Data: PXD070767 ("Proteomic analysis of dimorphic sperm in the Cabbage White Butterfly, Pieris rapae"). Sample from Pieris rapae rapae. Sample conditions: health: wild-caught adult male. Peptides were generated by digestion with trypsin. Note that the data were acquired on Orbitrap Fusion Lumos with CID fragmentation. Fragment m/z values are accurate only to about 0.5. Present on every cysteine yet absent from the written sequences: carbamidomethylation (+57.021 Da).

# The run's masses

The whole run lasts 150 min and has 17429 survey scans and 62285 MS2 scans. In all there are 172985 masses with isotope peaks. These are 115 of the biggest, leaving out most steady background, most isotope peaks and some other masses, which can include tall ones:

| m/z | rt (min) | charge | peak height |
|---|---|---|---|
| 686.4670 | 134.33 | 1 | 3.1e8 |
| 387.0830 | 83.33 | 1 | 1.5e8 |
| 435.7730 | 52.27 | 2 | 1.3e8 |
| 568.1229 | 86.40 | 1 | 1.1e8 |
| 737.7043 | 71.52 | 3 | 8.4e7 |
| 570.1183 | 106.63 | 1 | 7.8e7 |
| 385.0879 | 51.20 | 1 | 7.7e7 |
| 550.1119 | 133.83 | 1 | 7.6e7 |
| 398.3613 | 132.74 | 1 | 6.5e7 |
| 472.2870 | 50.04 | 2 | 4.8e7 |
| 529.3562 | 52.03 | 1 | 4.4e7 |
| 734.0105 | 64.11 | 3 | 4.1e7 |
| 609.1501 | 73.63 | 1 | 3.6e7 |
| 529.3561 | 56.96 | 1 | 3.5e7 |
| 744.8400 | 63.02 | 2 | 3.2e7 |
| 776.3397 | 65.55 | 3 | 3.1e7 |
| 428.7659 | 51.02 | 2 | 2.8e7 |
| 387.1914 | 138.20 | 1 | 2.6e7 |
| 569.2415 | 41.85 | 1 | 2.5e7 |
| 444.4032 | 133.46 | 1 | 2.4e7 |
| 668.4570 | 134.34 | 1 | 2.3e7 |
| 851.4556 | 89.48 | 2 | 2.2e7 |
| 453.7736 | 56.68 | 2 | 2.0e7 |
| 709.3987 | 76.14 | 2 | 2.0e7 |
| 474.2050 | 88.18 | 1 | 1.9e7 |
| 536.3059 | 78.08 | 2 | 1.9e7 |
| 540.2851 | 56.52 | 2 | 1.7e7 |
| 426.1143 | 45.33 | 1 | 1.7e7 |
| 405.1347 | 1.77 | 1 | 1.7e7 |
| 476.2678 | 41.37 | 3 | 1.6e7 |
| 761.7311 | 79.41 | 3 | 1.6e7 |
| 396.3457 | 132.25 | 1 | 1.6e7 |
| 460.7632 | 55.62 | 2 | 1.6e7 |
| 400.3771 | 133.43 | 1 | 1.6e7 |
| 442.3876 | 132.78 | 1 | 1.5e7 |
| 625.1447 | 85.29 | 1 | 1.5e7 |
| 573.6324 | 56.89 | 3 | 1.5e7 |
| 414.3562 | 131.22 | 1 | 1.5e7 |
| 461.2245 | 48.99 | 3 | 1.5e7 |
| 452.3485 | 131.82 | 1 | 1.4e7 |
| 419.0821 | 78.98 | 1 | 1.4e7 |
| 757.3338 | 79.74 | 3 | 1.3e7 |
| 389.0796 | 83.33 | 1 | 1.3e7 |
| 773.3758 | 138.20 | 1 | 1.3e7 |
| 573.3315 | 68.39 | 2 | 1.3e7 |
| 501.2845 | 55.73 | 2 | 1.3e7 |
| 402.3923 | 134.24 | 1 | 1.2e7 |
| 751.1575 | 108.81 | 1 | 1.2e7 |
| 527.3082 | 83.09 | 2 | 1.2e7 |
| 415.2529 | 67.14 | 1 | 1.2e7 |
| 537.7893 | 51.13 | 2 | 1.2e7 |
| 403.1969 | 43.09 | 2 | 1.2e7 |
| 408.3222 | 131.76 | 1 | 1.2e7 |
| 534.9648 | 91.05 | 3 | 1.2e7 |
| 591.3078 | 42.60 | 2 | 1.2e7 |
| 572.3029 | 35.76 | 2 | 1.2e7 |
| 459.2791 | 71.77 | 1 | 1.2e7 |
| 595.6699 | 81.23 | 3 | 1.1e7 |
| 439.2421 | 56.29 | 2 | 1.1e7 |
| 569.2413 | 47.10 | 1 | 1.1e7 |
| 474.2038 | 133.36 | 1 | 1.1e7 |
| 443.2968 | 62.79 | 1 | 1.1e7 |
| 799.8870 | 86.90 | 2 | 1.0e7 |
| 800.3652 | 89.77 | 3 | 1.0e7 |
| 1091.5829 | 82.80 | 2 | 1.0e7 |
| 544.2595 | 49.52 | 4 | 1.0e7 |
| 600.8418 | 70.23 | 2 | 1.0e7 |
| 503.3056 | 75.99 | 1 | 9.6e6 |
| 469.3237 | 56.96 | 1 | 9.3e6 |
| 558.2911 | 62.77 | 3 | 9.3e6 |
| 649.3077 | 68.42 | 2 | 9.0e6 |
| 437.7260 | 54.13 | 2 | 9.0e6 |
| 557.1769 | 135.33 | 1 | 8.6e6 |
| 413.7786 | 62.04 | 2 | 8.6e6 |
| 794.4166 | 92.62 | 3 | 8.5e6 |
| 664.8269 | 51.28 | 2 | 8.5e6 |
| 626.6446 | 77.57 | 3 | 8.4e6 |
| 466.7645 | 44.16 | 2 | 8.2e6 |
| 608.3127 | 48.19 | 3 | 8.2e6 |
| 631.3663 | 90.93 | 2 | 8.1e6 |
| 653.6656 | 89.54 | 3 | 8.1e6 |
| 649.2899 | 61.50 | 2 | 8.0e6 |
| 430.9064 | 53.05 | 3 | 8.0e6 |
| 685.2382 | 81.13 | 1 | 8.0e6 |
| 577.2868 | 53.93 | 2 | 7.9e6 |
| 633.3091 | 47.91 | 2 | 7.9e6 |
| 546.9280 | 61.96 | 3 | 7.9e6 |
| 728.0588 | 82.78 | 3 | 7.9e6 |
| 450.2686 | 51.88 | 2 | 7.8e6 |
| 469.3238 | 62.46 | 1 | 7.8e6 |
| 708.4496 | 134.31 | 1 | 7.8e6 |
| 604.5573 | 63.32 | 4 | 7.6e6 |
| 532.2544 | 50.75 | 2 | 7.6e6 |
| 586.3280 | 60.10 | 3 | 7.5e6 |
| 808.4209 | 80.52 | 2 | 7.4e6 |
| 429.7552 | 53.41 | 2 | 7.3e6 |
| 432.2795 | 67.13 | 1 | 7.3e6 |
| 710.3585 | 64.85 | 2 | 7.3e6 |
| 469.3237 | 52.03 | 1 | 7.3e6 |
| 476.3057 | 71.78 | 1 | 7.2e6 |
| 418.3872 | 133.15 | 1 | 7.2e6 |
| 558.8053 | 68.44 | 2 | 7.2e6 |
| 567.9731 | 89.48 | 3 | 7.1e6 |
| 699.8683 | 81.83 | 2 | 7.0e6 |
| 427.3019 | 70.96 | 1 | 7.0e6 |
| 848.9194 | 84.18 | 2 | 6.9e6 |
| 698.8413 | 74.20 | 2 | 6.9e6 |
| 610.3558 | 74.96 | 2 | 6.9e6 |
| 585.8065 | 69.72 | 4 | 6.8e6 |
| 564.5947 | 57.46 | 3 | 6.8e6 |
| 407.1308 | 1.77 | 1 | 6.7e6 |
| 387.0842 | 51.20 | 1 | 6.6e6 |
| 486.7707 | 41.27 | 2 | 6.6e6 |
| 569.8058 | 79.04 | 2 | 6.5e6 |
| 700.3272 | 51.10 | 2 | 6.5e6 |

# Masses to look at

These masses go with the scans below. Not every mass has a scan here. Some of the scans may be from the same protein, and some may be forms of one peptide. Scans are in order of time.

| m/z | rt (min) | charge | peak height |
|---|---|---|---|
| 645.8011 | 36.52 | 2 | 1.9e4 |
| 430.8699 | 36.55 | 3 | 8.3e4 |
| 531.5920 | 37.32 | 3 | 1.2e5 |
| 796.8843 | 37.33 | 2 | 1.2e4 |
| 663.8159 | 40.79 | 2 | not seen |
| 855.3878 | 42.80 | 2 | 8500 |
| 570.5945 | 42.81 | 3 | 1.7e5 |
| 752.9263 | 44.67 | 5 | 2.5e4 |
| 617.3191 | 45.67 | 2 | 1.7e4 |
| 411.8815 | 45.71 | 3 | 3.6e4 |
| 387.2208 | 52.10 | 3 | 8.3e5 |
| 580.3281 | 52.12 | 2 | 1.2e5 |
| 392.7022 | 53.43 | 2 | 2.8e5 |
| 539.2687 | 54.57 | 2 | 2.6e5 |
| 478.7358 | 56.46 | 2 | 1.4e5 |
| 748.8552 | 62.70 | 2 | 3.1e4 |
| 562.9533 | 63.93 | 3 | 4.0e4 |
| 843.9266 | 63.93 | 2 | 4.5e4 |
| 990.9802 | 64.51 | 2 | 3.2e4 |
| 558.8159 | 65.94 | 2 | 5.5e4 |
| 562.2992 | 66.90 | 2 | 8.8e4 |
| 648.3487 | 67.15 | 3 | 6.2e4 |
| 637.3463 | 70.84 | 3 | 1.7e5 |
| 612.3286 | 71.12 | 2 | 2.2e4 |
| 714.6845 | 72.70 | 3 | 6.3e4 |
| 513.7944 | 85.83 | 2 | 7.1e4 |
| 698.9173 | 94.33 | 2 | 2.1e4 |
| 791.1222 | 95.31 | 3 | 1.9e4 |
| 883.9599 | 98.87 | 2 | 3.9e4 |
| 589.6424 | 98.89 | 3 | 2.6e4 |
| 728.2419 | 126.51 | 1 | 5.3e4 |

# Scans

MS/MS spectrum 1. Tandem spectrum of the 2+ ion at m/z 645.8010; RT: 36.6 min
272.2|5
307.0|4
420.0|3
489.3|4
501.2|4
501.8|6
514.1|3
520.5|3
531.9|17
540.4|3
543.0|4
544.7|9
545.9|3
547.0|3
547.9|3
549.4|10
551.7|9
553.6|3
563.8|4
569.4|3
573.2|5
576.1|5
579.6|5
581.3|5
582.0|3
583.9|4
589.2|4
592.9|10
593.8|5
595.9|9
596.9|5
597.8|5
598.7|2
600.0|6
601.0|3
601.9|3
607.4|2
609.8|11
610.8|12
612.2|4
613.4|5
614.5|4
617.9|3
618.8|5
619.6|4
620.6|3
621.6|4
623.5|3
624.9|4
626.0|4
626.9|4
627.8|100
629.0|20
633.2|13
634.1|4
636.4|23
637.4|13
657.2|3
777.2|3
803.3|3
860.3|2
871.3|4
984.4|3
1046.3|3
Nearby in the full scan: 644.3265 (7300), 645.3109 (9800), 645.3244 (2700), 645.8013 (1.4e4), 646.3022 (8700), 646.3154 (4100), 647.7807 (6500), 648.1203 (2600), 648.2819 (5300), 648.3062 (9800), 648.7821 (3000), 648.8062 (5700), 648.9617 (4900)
Fragment annotation: 549.4: y4 | 551.7: y9++ | 514.1: b5 | 871.3: b8 | 272.2: b3-H2O
Sequences that fit:
- STTSHDLEICK	0.90

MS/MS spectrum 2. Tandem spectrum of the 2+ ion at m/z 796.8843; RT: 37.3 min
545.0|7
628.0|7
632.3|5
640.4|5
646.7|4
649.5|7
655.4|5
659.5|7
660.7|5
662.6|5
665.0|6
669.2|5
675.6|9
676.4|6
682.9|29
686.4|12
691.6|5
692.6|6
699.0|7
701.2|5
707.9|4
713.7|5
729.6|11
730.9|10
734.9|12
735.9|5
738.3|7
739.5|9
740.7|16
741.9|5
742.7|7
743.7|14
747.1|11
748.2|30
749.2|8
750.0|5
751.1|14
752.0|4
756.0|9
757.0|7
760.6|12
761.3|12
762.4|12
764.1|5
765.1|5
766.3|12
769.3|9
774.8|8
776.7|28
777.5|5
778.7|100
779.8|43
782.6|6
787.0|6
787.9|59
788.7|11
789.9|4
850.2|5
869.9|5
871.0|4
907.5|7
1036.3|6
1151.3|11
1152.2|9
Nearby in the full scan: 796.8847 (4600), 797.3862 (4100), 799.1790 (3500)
Fragment annotation: 907.5: y8 | 1151.3: y10 | 686.4: b6 | 787.9: precursor-H2O++ | 1152.2: y10 iso1
Sequences that fit:
- EIAKDEQSFNNAAR	0.99

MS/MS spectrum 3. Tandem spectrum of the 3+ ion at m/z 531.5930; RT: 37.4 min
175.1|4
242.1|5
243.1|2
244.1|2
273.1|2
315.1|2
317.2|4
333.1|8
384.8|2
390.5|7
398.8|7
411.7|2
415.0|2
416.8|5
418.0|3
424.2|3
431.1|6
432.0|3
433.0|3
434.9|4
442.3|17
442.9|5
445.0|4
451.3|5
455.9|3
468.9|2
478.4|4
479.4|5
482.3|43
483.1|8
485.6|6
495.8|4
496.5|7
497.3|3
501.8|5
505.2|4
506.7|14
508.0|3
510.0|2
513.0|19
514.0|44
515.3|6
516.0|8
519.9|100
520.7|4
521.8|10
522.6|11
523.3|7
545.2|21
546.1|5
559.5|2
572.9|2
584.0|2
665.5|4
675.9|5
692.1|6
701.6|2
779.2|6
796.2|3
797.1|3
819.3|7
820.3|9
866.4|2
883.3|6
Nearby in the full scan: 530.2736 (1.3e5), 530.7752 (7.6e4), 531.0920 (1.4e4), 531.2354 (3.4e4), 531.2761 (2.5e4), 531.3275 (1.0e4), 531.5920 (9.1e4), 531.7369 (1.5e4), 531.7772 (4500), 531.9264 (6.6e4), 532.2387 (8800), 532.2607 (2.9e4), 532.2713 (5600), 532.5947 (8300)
Fragment annotation: 175.1: y1 | 317.2: y3 | 431.1: y4 | 545.2: y5 | 692.1: y6 | 779.2: y7 | 442.3: b4 or b8-H2O++ | 546.1: y5 iso1
Sequences that fit:
- EIAKDEQSFNNAAR	0.99

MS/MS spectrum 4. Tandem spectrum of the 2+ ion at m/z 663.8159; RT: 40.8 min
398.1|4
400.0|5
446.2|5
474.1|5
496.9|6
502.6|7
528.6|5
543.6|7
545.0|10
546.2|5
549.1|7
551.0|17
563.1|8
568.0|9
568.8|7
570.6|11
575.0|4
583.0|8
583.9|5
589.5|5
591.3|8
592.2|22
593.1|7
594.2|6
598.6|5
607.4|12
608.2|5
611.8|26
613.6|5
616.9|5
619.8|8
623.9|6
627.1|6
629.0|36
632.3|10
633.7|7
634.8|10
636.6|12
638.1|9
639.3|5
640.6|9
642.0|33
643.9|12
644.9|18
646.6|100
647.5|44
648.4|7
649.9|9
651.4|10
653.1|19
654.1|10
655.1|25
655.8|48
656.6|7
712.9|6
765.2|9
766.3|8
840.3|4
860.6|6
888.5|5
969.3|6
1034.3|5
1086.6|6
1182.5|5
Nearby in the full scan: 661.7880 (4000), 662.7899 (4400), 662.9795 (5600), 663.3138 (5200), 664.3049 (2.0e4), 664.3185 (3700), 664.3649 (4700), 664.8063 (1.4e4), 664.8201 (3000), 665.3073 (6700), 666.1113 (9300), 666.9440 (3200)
Fragment annotation: nothing assigned
Sequences that fit: no confident match

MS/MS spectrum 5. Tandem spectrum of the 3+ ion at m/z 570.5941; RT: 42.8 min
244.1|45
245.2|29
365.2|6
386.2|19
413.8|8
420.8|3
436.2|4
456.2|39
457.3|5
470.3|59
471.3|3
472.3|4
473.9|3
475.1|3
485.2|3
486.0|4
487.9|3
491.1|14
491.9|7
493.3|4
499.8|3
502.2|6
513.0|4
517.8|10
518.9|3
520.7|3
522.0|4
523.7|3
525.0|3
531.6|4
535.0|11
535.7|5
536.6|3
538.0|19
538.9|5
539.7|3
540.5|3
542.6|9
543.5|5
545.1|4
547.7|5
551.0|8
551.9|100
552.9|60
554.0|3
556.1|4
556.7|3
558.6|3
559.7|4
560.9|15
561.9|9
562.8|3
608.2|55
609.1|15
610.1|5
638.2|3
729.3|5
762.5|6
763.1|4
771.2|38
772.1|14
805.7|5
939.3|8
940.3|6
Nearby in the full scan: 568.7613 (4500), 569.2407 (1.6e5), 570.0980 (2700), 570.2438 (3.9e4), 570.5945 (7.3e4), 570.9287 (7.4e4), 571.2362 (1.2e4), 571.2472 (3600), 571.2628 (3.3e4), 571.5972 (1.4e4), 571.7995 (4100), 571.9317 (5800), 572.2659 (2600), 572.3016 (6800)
Fragment annotation: 436.2: y3 | 551.0: y4 | 608.2: y5 | 771.2: y6 | 386.2: y6++ | 491.1: y8++ | 762.5: y12++ | 805.7: y13++ | 472.3: b4 | 729.3: b6 | 413.8: b7++ | 939.3: b8 | 470.3: b8++ | 551.9: b9++ | 542.6: b9-H2O++ | 609.1: y5 iso1 | 772.1: y6 iso1 | 940.3: b8 iso1
Sequences that fit:
- VSERPCPLYGDTCR	0.99

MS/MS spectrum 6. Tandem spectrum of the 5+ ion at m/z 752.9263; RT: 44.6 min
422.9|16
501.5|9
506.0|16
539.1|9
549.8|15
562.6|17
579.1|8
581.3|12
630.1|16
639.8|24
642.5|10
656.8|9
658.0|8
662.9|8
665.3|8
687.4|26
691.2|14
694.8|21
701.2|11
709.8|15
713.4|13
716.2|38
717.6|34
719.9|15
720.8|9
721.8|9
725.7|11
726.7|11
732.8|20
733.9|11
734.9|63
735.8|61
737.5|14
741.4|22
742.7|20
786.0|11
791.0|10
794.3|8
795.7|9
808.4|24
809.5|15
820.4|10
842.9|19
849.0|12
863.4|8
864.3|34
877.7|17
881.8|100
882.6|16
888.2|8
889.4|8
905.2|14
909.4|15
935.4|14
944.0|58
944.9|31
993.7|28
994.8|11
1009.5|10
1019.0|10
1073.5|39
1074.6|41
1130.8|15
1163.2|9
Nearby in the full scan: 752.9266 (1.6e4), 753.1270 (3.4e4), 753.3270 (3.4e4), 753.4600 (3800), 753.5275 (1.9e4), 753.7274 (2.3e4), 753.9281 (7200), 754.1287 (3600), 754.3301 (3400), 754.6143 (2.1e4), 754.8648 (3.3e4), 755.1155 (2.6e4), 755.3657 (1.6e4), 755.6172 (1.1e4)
Fragment annotation: 687.4: y6 | 506.0: y8++ | 944.0: y16++ | 993.7: y17++ | 1073.5: y18++ | 716.2: y18+++ | 741.4: b7 | 808.4: b14++
Sequences that fit:
- THMNTGVKDETCQICVCSAEGKDEYCSQ(+0.98)RPAK	0.65

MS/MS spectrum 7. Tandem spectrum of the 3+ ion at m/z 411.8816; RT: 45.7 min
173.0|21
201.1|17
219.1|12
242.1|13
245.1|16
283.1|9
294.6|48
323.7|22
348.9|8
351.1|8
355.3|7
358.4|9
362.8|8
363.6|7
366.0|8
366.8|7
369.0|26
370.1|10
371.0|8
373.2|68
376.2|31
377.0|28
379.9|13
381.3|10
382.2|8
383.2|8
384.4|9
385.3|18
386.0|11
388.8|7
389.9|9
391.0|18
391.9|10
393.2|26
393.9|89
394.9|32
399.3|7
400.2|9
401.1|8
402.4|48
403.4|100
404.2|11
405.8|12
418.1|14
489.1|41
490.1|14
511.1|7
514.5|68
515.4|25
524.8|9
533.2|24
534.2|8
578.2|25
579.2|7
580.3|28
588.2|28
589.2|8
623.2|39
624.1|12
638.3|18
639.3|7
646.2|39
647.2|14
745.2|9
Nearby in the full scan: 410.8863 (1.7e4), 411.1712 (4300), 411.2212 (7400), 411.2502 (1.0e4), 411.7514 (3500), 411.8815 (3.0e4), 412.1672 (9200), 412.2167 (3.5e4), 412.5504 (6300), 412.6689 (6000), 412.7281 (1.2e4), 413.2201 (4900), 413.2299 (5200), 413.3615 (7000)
Fragment annotation: 418.1: y3 | 489.1: y4 | 588.2: y5 | 294.6: y5++ | 351.1: y6++ | 386.0: b3 | 533.2: b4 | 646.2: b5 | 323.7: b5++ | 745.2: b6 | 373.2: b6++ | 369.0: b3-NH3 | 490.1: y4 iso1 | 534.2: b4 iso1 | 589.2: y5 iso1 | 647.2: b5 iso1
Sequences that fit:
- RNDFLVAQDR	0.99

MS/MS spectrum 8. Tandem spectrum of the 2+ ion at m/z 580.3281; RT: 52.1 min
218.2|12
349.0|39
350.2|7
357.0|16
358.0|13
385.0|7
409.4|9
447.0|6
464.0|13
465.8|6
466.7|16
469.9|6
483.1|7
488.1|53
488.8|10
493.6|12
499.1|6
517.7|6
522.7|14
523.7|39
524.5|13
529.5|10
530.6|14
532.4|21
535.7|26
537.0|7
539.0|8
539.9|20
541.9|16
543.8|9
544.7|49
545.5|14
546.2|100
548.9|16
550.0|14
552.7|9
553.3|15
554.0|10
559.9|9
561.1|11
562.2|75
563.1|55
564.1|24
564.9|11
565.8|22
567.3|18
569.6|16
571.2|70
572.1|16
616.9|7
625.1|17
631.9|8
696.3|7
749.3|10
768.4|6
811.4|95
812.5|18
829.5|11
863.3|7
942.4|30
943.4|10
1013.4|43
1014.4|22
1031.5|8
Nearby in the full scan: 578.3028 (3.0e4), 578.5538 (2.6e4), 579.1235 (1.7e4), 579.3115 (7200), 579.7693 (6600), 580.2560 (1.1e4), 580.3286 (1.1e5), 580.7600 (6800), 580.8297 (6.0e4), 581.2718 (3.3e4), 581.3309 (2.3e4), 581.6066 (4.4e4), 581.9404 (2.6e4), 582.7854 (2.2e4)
Fragment annotation: 218.2: y2 | 349.0: y3 | 464.0: y4 | 749.3: y6 | 488.1: y8++ | 523.7: y9++ | 567.3: b5 | 696.3: b6 | 811.4: b7 | 942.4: b8 | 1013.4: b9 | 571.2: precursor-H2O++ | 350.2: y3 iso1 | 812.5: b7 iso1 | 943.4: b8 iso1 | 1014.4: b9 iso1
Sequences that fit:
- LALIREDMAK	0.99

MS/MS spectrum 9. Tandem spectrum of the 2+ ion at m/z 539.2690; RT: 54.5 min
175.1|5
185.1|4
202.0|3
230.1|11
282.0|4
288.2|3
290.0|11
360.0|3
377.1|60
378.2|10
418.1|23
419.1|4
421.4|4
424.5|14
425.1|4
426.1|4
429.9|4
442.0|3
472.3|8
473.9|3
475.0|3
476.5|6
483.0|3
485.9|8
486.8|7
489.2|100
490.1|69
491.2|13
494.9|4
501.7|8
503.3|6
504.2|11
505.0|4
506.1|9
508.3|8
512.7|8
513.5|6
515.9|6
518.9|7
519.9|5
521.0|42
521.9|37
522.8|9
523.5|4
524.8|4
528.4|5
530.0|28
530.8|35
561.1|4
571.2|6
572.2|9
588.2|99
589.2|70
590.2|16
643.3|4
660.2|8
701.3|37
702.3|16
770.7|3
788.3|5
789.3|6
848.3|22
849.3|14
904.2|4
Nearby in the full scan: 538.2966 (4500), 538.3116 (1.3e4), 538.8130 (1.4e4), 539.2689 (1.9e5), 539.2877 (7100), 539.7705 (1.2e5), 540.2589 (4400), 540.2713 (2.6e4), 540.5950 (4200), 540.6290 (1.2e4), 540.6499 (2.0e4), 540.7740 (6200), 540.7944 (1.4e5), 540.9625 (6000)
Against scan 7, this peptide measures about 156.10 Da lighter. Recurring here: scan 7's y3, y4 and y5. Moved by the same mass: scan 7's b3 to 230.1 (b2 here), b4 to 377.1 (b3 here).
Fragment annotation: 175.1: y1 | 290.0: y2 | 418.1: y3 | 489.2: y4 | 588.2: y5 | 701.3: y6 | 848.3: y7 | 230.1: b2 | 377.1: b3 | 660.2: b6 | 788.3: b7 | 360.0: b3-NH3 | 572.2: b5-NH3 | 202.0: a2 | 378.2: b3 iso1 | 419.1: y3 iso1 | 702.3: y6 iso1 | 849.3: y7 iso1
Sequences that fit:
- NDFLVAQDR	0.99

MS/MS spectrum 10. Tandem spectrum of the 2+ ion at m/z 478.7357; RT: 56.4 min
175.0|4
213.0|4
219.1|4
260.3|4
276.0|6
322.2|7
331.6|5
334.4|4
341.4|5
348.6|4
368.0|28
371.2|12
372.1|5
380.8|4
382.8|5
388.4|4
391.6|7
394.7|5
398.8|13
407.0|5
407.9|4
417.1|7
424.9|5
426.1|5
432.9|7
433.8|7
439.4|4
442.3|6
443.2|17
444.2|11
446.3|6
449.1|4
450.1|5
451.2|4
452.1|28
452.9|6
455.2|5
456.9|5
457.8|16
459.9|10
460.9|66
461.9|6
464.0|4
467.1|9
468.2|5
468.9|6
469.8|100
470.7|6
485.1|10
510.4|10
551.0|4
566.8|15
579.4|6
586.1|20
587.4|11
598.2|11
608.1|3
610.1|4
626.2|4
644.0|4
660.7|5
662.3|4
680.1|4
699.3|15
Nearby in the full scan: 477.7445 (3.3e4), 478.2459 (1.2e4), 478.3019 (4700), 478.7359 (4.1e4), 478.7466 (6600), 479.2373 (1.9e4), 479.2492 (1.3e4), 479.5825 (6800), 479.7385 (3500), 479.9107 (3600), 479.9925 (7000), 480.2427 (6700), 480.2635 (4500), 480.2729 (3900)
Fragment annotation: 175.0: y1 | 322.2: y2 | 485.1: y3 | 586.1: y4 | 699.3: y5 | 398.8: y6++ | 371.2: b3 | 467.1: y3-H2O | 469.8: precursor-H2O++
Sequences that fit:
- CPITYFR	0.99

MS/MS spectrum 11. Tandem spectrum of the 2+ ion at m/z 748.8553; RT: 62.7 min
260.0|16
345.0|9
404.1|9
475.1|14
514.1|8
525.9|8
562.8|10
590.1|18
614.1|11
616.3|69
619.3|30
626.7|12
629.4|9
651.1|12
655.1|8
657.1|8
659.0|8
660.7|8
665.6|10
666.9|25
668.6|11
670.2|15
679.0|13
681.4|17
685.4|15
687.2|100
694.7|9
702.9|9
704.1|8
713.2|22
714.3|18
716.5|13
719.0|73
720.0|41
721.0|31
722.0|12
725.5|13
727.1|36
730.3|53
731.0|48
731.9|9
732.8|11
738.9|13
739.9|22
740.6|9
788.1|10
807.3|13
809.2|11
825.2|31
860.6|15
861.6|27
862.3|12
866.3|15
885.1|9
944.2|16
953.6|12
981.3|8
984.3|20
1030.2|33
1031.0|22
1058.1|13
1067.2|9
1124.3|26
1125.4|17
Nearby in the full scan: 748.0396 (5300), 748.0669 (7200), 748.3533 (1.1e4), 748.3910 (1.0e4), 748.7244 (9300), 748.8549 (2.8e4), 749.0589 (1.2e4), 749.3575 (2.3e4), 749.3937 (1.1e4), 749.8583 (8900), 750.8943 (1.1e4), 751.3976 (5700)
Fragment annotation: 404.1: y4 | 475.1: y5 | 590.1: y6 | 866.3: y8 | 1067.2: y10 | 1124.3: y11 | 562.8: y11++ | 619.3: y12++ | 260.0: b3 | 614.1: b7-NH3 | 345.0: a4 | 739.9: precursor-H2O++ | 1125.4: y11 iso1
Sequences that fit:
- GMAIGNSLYDAEGAK	0.99

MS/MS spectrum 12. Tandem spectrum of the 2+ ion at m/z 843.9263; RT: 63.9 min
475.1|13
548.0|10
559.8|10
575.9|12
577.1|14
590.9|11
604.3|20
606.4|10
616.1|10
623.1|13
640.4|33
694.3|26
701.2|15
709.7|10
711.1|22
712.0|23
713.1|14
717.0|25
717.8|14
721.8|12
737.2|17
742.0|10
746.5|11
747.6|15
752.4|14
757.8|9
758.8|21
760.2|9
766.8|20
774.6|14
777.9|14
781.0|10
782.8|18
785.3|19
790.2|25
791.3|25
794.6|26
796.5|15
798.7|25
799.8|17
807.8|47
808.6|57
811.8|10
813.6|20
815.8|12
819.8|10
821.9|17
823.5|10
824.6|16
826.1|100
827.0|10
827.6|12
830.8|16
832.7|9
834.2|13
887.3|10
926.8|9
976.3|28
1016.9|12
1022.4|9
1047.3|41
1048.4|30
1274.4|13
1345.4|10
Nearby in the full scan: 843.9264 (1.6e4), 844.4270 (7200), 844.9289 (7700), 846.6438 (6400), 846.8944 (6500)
Fragment annotation: 475.1: y4 | 604.3: y5 | 976.3: y8 | 1047.3: y9 | 1274.4: y11 | 1345.4: y12 | 737.2: y13++ | 640.4: b6 | 711.1: b7 | 623.1: b6-NH3 | 1048.4: y9 iso1
Sequences that fit:
- VNQANIAMQIEEAQK	0.99

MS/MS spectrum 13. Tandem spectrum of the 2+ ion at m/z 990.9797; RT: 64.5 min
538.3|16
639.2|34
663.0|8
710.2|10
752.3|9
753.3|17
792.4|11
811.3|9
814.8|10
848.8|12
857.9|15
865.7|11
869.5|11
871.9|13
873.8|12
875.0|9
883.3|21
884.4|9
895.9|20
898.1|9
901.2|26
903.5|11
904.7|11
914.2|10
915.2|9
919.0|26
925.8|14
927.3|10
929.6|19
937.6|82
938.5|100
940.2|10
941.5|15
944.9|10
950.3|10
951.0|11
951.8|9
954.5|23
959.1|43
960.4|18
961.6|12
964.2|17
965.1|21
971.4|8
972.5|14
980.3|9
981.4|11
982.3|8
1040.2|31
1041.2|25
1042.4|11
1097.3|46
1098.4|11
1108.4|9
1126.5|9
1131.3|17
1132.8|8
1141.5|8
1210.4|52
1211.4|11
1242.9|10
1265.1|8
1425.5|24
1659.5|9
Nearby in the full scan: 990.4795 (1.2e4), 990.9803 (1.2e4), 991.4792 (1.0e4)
Fragment annotation: 639.2: y5 | 710.2: y6 | 811.3: y7 | 1040.2: y10 | 1097.3: y11 | 1210.4: y12 | 883.3: b10 | 940.2: b11 | 752.3: b9-H2O | 538.3: b7-H2O or y4 | 981.4: precursor-H2O++ | 884.4: b10 iso1 | 1041.2: y10 iso1 | 1098.4: y11 iso1 | 1211.4: y12 iso1
Sequences that fit:
- ATAAGAITIIGGGDTATCCAK picked at isotope +1	0.90

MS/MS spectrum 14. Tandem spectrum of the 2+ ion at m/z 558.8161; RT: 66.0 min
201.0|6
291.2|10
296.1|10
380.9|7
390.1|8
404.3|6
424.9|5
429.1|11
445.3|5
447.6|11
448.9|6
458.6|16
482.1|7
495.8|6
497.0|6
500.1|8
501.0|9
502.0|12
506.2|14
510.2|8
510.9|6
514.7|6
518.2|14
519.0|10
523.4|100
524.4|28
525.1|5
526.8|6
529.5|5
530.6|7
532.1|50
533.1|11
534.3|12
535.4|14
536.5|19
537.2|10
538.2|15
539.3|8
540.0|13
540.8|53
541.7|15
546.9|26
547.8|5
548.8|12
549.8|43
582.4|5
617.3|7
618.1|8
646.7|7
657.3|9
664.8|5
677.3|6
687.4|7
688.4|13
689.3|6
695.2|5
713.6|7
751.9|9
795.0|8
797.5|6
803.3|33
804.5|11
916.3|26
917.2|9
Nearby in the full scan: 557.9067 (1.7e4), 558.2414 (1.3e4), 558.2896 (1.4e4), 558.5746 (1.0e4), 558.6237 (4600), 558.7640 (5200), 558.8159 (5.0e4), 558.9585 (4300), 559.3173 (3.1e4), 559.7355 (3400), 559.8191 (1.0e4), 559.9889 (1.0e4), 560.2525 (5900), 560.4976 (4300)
Fragment annotation: 291.2: y3 | 404.3: y4 | 518.2: y5 | 617.3: y6 | 688.4: y7 | 803.3: y8 | 916.3: y9 | 458.6: y9++ | 201.0: b2 | 429.1: b4 | 500.1: b5 | 296.1: b3-H2O | 482.1: b5-H2O | 695.2: b7-H2O | 549.8: precursor-H2O++ | 689.3: y7 iso1 | 804.5: y8 iso1 | 917.2: y9 iso1
Sequences that fit:
- LSIDAVNLSGK	0.99

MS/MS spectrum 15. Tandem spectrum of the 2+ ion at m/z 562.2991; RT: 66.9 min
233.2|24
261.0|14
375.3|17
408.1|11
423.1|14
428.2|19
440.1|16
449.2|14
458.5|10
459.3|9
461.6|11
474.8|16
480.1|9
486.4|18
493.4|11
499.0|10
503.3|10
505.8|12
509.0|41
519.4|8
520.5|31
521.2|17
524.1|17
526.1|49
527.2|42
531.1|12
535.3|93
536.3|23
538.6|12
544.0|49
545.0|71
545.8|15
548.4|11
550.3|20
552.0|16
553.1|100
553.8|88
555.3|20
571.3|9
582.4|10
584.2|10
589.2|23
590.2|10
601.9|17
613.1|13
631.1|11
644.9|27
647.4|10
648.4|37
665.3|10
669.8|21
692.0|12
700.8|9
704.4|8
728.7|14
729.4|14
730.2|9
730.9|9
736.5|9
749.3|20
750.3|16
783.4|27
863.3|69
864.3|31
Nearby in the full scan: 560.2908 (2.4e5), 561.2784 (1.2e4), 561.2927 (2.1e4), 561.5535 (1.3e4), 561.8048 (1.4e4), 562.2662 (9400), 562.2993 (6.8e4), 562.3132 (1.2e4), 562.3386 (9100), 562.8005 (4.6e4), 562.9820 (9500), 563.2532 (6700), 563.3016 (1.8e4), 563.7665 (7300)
Fragment annotation: 535.3: y4 | 648.4: y5 | 863.3: y7 | 589.2: b5 | 571.3: b5-H2O | 233.2: a2 | 375.3: y3 or b3 | 749.3: y6 or b6 | 553.1: precursor-H2O++ | 536.3: y4 iso1 | 590.2: b5 iso1 | 864.3: y7 iso1
Sequences that fit:
- IFNTLCSLR	0.99

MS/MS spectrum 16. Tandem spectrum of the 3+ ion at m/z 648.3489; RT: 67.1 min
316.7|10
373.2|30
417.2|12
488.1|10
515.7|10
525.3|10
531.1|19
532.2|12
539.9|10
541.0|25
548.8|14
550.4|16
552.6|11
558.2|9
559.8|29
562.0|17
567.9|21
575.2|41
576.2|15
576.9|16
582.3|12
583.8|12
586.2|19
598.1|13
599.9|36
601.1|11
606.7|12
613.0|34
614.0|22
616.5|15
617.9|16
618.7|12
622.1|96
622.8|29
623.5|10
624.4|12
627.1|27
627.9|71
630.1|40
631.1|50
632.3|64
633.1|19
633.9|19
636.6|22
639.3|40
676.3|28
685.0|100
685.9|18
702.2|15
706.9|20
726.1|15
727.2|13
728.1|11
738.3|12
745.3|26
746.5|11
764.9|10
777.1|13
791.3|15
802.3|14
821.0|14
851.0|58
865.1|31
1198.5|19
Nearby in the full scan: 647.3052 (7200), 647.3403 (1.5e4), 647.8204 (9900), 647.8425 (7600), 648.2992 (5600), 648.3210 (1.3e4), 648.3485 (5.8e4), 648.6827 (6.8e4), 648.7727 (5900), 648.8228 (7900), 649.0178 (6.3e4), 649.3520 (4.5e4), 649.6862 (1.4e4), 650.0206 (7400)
Fragment annotation: 417.2: y3 | 531.1: y4 | 632.3: y5 | 316.7: y5++ | 745.3: y6 | 373.2: y6++ | 515.7: y9++ | 636.6: y11++ | 685.0: y12++ | 791.3: y14++ | 865.1: y15++ | 575.2: b5 | 550.4: b10++ | 1198.5: b11 | 599.9: b11++ | 706.9: b13++ | 821.0: b15++ | 558.2: b5-NH3 | 576.2: b5 iso1 | 633.1: y5 iso1 | 746.5: y6 iso1
Sequences that fit:
- VDFNVPLKEGVITNNQR	0.99

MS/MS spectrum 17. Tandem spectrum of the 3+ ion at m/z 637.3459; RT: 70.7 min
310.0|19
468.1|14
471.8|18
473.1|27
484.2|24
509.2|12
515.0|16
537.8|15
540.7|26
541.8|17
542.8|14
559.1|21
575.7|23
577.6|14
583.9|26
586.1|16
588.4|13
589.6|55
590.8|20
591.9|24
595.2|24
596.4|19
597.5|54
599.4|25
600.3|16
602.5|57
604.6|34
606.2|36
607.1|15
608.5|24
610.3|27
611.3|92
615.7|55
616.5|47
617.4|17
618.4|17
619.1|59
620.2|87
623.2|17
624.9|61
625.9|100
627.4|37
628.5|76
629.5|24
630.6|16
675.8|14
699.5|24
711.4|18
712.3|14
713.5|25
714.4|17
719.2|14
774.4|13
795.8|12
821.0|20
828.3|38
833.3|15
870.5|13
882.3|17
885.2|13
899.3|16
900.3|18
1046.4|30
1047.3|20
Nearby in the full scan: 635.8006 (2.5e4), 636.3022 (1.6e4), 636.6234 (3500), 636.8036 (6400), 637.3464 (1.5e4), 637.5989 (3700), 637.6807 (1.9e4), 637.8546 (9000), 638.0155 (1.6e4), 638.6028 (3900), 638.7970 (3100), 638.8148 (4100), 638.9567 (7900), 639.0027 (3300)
Fragment annotation: 310.0: y2 | 473.1: y3 | 586.1: y4 | 699.5: y5 | 828.3: y6 | 899.3: y7 | 484.2: b4 | 606.2: b11++ | 882.3: b15++ or y7-NH3
Sequences that fit:
- LKEILDQGNAELLYYK	0.99

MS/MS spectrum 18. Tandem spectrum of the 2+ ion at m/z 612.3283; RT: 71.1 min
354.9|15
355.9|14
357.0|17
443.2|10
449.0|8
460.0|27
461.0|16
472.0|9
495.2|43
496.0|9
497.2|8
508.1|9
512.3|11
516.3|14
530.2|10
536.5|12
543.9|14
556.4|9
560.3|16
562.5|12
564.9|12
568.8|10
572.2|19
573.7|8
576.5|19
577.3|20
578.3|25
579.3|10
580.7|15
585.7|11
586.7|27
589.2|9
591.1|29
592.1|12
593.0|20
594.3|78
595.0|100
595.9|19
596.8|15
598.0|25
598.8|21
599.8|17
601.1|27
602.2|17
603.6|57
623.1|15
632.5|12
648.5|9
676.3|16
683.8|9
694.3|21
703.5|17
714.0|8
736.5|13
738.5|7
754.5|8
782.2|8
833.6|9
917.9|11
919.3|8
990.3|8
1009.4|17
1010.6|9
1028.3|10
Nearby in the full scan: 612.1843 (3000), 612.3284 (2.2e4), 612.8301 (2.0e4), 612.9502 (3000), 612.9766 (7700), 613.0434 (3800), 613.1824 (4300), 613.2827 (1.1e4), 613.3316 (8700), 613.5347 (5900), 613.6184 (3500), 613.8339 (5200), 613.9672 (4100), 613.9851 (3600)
Fragment annotation: 623.1: y5 | 694.3: y6 | 1009.4: y9 | 530.2: b5 | 601.1: b6 | 990.3: b9 | 603.6: precursor-H2O++
Sequences that fit:
- ITDSLAFELSK	0.90

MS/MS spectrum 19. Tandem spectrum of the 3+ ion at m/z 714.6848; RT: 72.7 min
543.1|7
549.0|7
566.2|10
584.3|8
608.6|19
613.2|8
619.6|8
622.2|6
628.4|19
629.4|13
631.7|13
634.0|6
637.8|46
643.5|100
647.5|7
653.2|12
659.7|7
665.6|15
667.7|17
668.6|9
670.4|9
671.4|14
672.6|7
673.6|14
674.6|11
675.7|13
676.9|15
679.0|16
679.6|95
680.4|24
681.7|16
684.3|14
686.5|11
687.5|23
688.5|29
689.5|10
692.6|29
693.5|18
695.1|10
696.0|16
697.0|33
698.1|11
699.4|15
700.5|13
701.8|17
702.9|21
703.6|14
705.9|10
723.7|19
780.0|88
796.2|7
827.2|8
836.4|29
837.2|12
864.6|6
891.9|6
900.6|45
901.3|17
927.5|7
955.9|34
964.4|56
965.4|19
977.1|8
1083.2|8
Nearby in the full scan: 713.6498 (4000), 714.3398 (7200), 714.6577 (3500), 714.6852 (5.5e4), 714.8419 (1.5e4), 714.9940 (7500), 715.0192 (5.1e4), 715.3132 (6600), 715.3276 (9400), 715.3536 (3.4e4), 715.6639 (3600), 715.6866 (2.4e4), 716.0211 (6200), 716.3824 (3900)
Fragment annotation: 608.6: y11++ | 723.7: y13++ | 780.0: y14++ | 836.4: y15++ | 900.6: y16++ | 964.4: y17++ | 643.5: y17+++ | 584.3: b5 | 927.5: b8
Sequences that fit:
- TLQQIIDDLHSSNSESAQR	0.99

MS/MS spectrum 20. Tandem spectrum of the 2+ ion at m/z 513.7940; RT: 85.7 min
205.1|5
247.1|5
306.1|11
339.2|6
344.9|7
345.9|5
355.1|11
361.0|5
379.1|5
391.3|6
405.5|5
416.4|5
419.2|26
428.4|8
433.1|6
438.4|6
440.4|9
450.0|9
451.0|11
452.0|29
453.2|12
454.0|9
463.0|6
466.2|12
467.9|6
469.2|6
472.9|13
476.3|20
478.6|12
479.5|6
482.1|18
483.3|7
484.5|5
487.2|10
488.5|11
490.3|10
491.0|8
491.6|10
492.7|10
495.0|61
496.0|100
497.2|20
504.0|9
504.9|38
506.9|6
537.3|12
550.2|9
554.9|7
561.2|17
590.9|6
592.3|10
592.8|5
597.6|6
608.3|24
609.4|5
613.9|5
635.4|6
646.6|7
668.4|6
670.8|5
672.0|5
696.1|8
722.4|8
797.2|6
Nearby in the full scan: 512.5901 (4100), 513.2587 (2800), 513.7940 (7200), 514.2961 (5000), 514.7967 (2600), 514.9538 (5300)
Fragment annotation: 205.1: y2 | 306.1: y3 | 419.2: y4 | 490.3: y5 | 561.2: y6 | 466.2: b5 | 537.3: b6 | 608.3: b7 | 339.2: a4 | 504.9: precursor-H2O++ | 609.4: b7 iso1
Sequences that fit:
- VLPGVAALTDA	0.99

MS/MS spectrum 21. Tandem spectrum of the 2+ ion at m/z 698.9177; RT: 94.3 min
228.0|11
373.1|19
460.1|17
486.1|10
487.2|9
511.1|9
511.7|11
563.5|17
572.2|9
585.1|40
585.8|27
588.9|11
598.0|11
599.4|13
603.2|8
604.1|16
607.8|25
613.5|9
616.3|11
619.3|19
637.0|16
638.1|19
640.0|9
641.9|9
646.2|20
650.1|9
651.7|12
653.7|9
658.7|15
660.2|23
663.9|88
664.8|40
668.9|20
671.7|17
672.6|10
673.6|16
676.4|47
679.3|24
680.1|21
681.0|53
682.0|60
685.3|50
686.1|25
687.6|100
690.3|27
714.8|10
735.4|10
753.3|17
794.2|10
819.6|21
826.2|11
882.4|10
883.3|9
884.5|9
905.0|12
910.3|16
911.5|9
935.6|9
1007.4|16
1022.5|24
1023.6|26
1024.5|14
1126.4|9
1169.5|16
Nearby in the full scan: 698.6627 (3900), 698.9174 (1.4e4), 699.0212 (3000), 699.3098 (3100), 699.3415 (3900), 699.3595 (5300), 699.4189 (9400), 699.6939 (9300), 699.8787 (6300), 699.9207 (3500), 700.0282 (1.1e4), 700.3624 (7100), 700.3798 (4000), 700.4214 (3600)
Fragment annotation: 373.1: y3 | 486.1: y4 | 599.4: y5 | 1022.5: y9 | 511.7: y9++ | 1169.5: y10 | 585.1: y10++ | 228.0: b2 | 685.3: b6 | 1007.4: b9-NH3
Sequences that fit:
- INFPNVLILTPR	0.99

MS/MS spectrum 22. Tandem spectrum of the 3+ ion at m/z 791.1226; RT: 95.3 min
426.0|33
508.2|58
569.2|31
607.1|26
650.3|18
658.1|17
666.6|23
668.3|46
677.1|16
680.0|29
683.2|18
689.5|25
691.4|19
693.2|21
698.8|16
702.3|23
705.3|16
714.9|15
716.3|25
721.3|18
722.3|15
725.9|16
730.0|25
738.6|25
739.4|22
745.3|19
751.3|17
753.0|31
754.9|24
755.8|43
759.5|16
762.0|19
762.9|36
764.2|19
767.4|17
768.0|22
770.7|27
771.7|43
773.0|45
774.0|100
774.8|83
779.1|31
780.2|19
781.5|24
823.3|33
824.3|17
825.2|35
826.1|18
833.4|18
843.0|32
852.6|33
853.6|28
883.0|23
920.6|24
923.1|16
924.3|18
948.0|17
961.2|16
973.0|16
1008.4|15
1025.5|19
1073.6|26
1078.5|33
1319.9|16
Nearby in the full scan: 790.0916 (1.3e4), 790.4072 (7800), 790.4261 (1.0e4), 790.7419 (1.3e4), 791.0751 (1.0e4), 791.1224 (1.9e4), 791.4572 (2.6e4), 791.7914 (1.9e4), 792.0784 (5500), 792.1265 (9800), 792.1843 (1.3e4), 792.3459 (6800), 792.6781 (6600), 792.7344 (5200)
Fragment annotation: 508.2: y4 | 607.1: y5 | 833.4: y7 | 1078.5: y10 | 852.6: y17++ | 883.0: b18++ | 961.2: b20++ | 1025.5: b21++ | 650.3: b6-H2O | 569.2: b5 or b11++ | 668.3: b6 or y13++
Sequences that fit:
- VKDILVPLSATGVGTSILVGEFR	0.90

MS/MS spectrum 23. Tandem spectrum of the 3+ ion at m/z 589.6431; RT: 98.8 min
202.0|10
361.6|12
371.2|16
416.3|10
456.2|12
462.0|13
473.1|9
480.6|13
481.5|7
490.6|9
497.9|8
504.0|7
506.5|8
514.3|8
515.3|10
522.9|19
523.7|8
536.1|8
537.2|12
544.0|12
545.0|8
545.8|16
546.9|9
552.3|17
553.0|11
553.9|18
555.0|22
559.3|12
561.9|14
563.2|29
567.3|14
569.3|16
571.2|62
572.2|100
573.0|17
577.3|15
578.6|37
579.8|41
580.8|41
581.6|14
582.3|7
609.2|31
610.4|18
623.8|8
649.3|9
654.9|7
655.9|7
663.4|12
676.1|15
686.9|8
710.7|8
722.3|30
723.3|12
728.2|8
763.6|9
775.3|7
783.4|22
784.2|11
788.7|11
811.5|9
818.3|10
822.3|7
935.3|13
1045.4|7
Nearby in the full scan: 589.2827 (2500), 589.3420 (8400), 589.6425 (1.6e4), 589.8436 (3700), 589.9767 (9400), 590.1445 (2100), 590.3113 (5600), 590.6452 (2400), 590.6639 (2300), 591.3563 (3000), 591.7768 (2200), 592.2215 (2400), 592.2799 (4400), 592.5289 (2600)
Fragment annotation: 609.2: y5 | 722.3: y6 | 361.6: y6++ | 935.3: y8 | 783.4: y14++ | 202.0: b2 | 1045.4: b10 | 579.8: b11++ | 514.3: b10-H2O++ | 723.3: y6 iso1
Sequences that fit:
- SNTITDTVNVLFSEVK	0.90

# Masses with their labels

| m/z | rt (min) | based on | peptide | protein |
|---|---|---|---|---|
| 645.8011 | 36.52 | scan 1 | STTSHDLEICK | Uncharacterized protein (A0A821W1M7) |
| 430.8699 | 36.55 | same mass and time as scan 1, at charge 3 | STTSHDLEICK | Uncharacterized protein (A0A821W1M7) |
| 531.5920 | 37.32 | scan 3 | EIAKDEQSFNNAAR | Cilia- and flagella-associated protein 45 (A0A9P0TB87) |
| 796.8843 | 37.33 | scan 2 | EIAKDEQSFNNAAR | Cilia- and flagella-associated protein 45 (A0A9P0TB87) |
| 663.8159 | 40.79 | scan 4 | not assigned | - |
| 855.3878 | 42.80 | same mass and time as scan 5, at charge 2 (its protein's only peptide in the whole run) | VSERPCPLYGDTCR | Sugar phosphate phosphatase (A0A821UE43) (rests on one peptide) |
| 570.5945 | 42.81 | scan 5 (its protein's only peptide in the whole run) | VSERPCPLYGDTCR | Sugar phosphate phosphatase (A0A821UE43) (rests on one peptide) |
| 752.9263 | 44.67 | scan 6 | THMNTGVKDETCQICVCSAEGKDEYCSQ(+0.98)RPAK (uncertain) | Uncharacterized protein (A0A821SST4), if the peptide is right |
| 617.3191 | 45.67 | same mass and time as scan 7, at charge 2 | RNDFLVAQDR | Uncharacterized protein (A0A9P0SYW8) |
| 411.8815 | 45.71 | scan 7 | RNDFLVAQDR | Uncharacterized protein (A0A9P0SYW8) |
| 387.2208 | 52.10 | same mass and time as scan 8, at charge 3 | LALIREDMAK | Uncharacterized protein (A0A821SST4) |
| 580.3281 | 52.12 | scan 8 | LALIREDMAK | Uncharacterized protein (A0A821SST4) |
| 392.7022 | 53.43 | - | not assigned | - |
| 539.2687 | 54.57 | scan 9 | NDFLVAQDR | Uncharacterized protein (A0A9P0SYW8) |
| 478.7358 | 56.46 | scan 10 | CPITYFR | Uncharacterized protein (A0A9P0SYW8) |
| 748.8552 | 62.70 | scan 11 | GMAIGNSLYDAEGAK | Phosphoglycerate kinase (A0A9P0X7A7) |
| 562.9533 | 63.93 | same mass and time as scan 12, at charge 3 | VNQANIAMQIEEAQK | Cilia- and flagella-associated protein 45 (A0A9P0TB87) |
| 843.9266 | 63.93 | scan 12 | VNQANIAMQIEEAQK | Cilia- and flagella-associated protein 45 (A0A9P0TB87) |
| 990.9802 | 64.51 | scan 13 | ATAAGAITIIGGGDTATCCAK picked at isotope +1 | Phosphoglycerate kinase (A0A9P0X7A7) |
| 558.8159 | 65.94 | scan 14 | LSIDAVNLSGK | Phosphoglycerate kinase (A0A9P0X7A7) |
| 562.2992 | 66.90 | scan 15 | IFNTLCSLR | Uncharacterized protein (A0A821W1M7) |
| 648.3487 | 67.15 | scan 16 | VDFNVPLKEGVITNNQR | Phosphoglycerate kinase (A0A9P0X7A7) |
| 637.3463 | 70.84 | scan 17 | LKEILDQGNAELLYYK | Cilia- and flagella-associated protein 45 (A0A9P0TB87) |
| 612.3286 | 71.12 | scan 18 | ITDSLAFELSK | Uncharacterized protein (A0A821W1M7) |
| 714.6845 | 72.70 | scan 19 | TLQQIIDDLHSSNSESAQR | Uncharacterized protein (A0A821W1M7) |
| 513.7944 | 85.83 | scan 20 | VLPGVAALTDA | Phosphoglycerate kinase (A0A9P0X7A7) |
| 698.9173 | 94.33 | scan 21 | INFPNVLILTPR | HYDIN/VesB/CFA65-like Ig-like domain-containing protein (A0A9P0TB38) |
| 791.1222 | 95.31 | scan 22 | VKDILVPLSATGVGTSILVGEFR | HYDIN/VesB/CFA65-like Ig-like domain-containing protein (A0A9P0TB38) |
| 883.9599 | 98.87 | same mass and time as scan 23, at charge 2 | SNTITDTVNVLFSEVK | Uncharacterized protein (A0A821SST4) |
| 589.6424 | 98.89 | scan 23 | SNTITDTVNVLFSEVK | Uncharacterized protein (A0A821SST4) |
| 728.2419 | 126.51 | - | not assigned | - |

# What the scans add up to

- Scans 1, 15, 18 and 19: 4 peptides of Uncharacterized protein (PMACD_LOCUS12695, A0A821W1M7, Pieris macdunnoughi). These scans cover residues 37-45, 178-188, 204-222 and 240-250 of its 637 residues.
- Scans 2, 3, 12 and 17: 3 peptides of Cilia- and flagella-associated protein 45 (PIBRA_LOCUS4250, A0A9P0TB87, Pieris brassicae). These scans cover residues 269-283, 294-309 and 421-434 of its 530 residues.
- Scans 7, 9 and 10: 3 peptides of Uncharacterized protein (PIBRA_LOCUS1876, A0A9P0SYW8, Pieris brassicae). These scans cover residues 4-13 and 34-40 of its 138 residues.
- Scans 8 and 23: 2 peptides of Uncharacterized protein (PMACD_LOCUS7842, A0A821SST4, Pieris macdunnoughi). These scans cover residues 109-118 and 192-207 of its 1067 residues. Scan 6 may belong here too.
- Scans 11, 13, 14, 16 and 20: 5 peptides of Phosphoglycerate kinase (PIBRA_LOCUS3460, A0A9P0X7A7, Pieris brassicae). These scans cover residues 6-16, 22-38, 248-262, 360-380 and 405-415 of its 415 residues.
- Scans 21 and 22: 2 peptides of HYDIN/VesB/CFA65-like Ig-like domain-containing protein (PIBRA_LOCUS2960, A0A9P0TB38, Pieris brassicae). These scans cover residues 629-651 and 941-952 of its 4715 residues.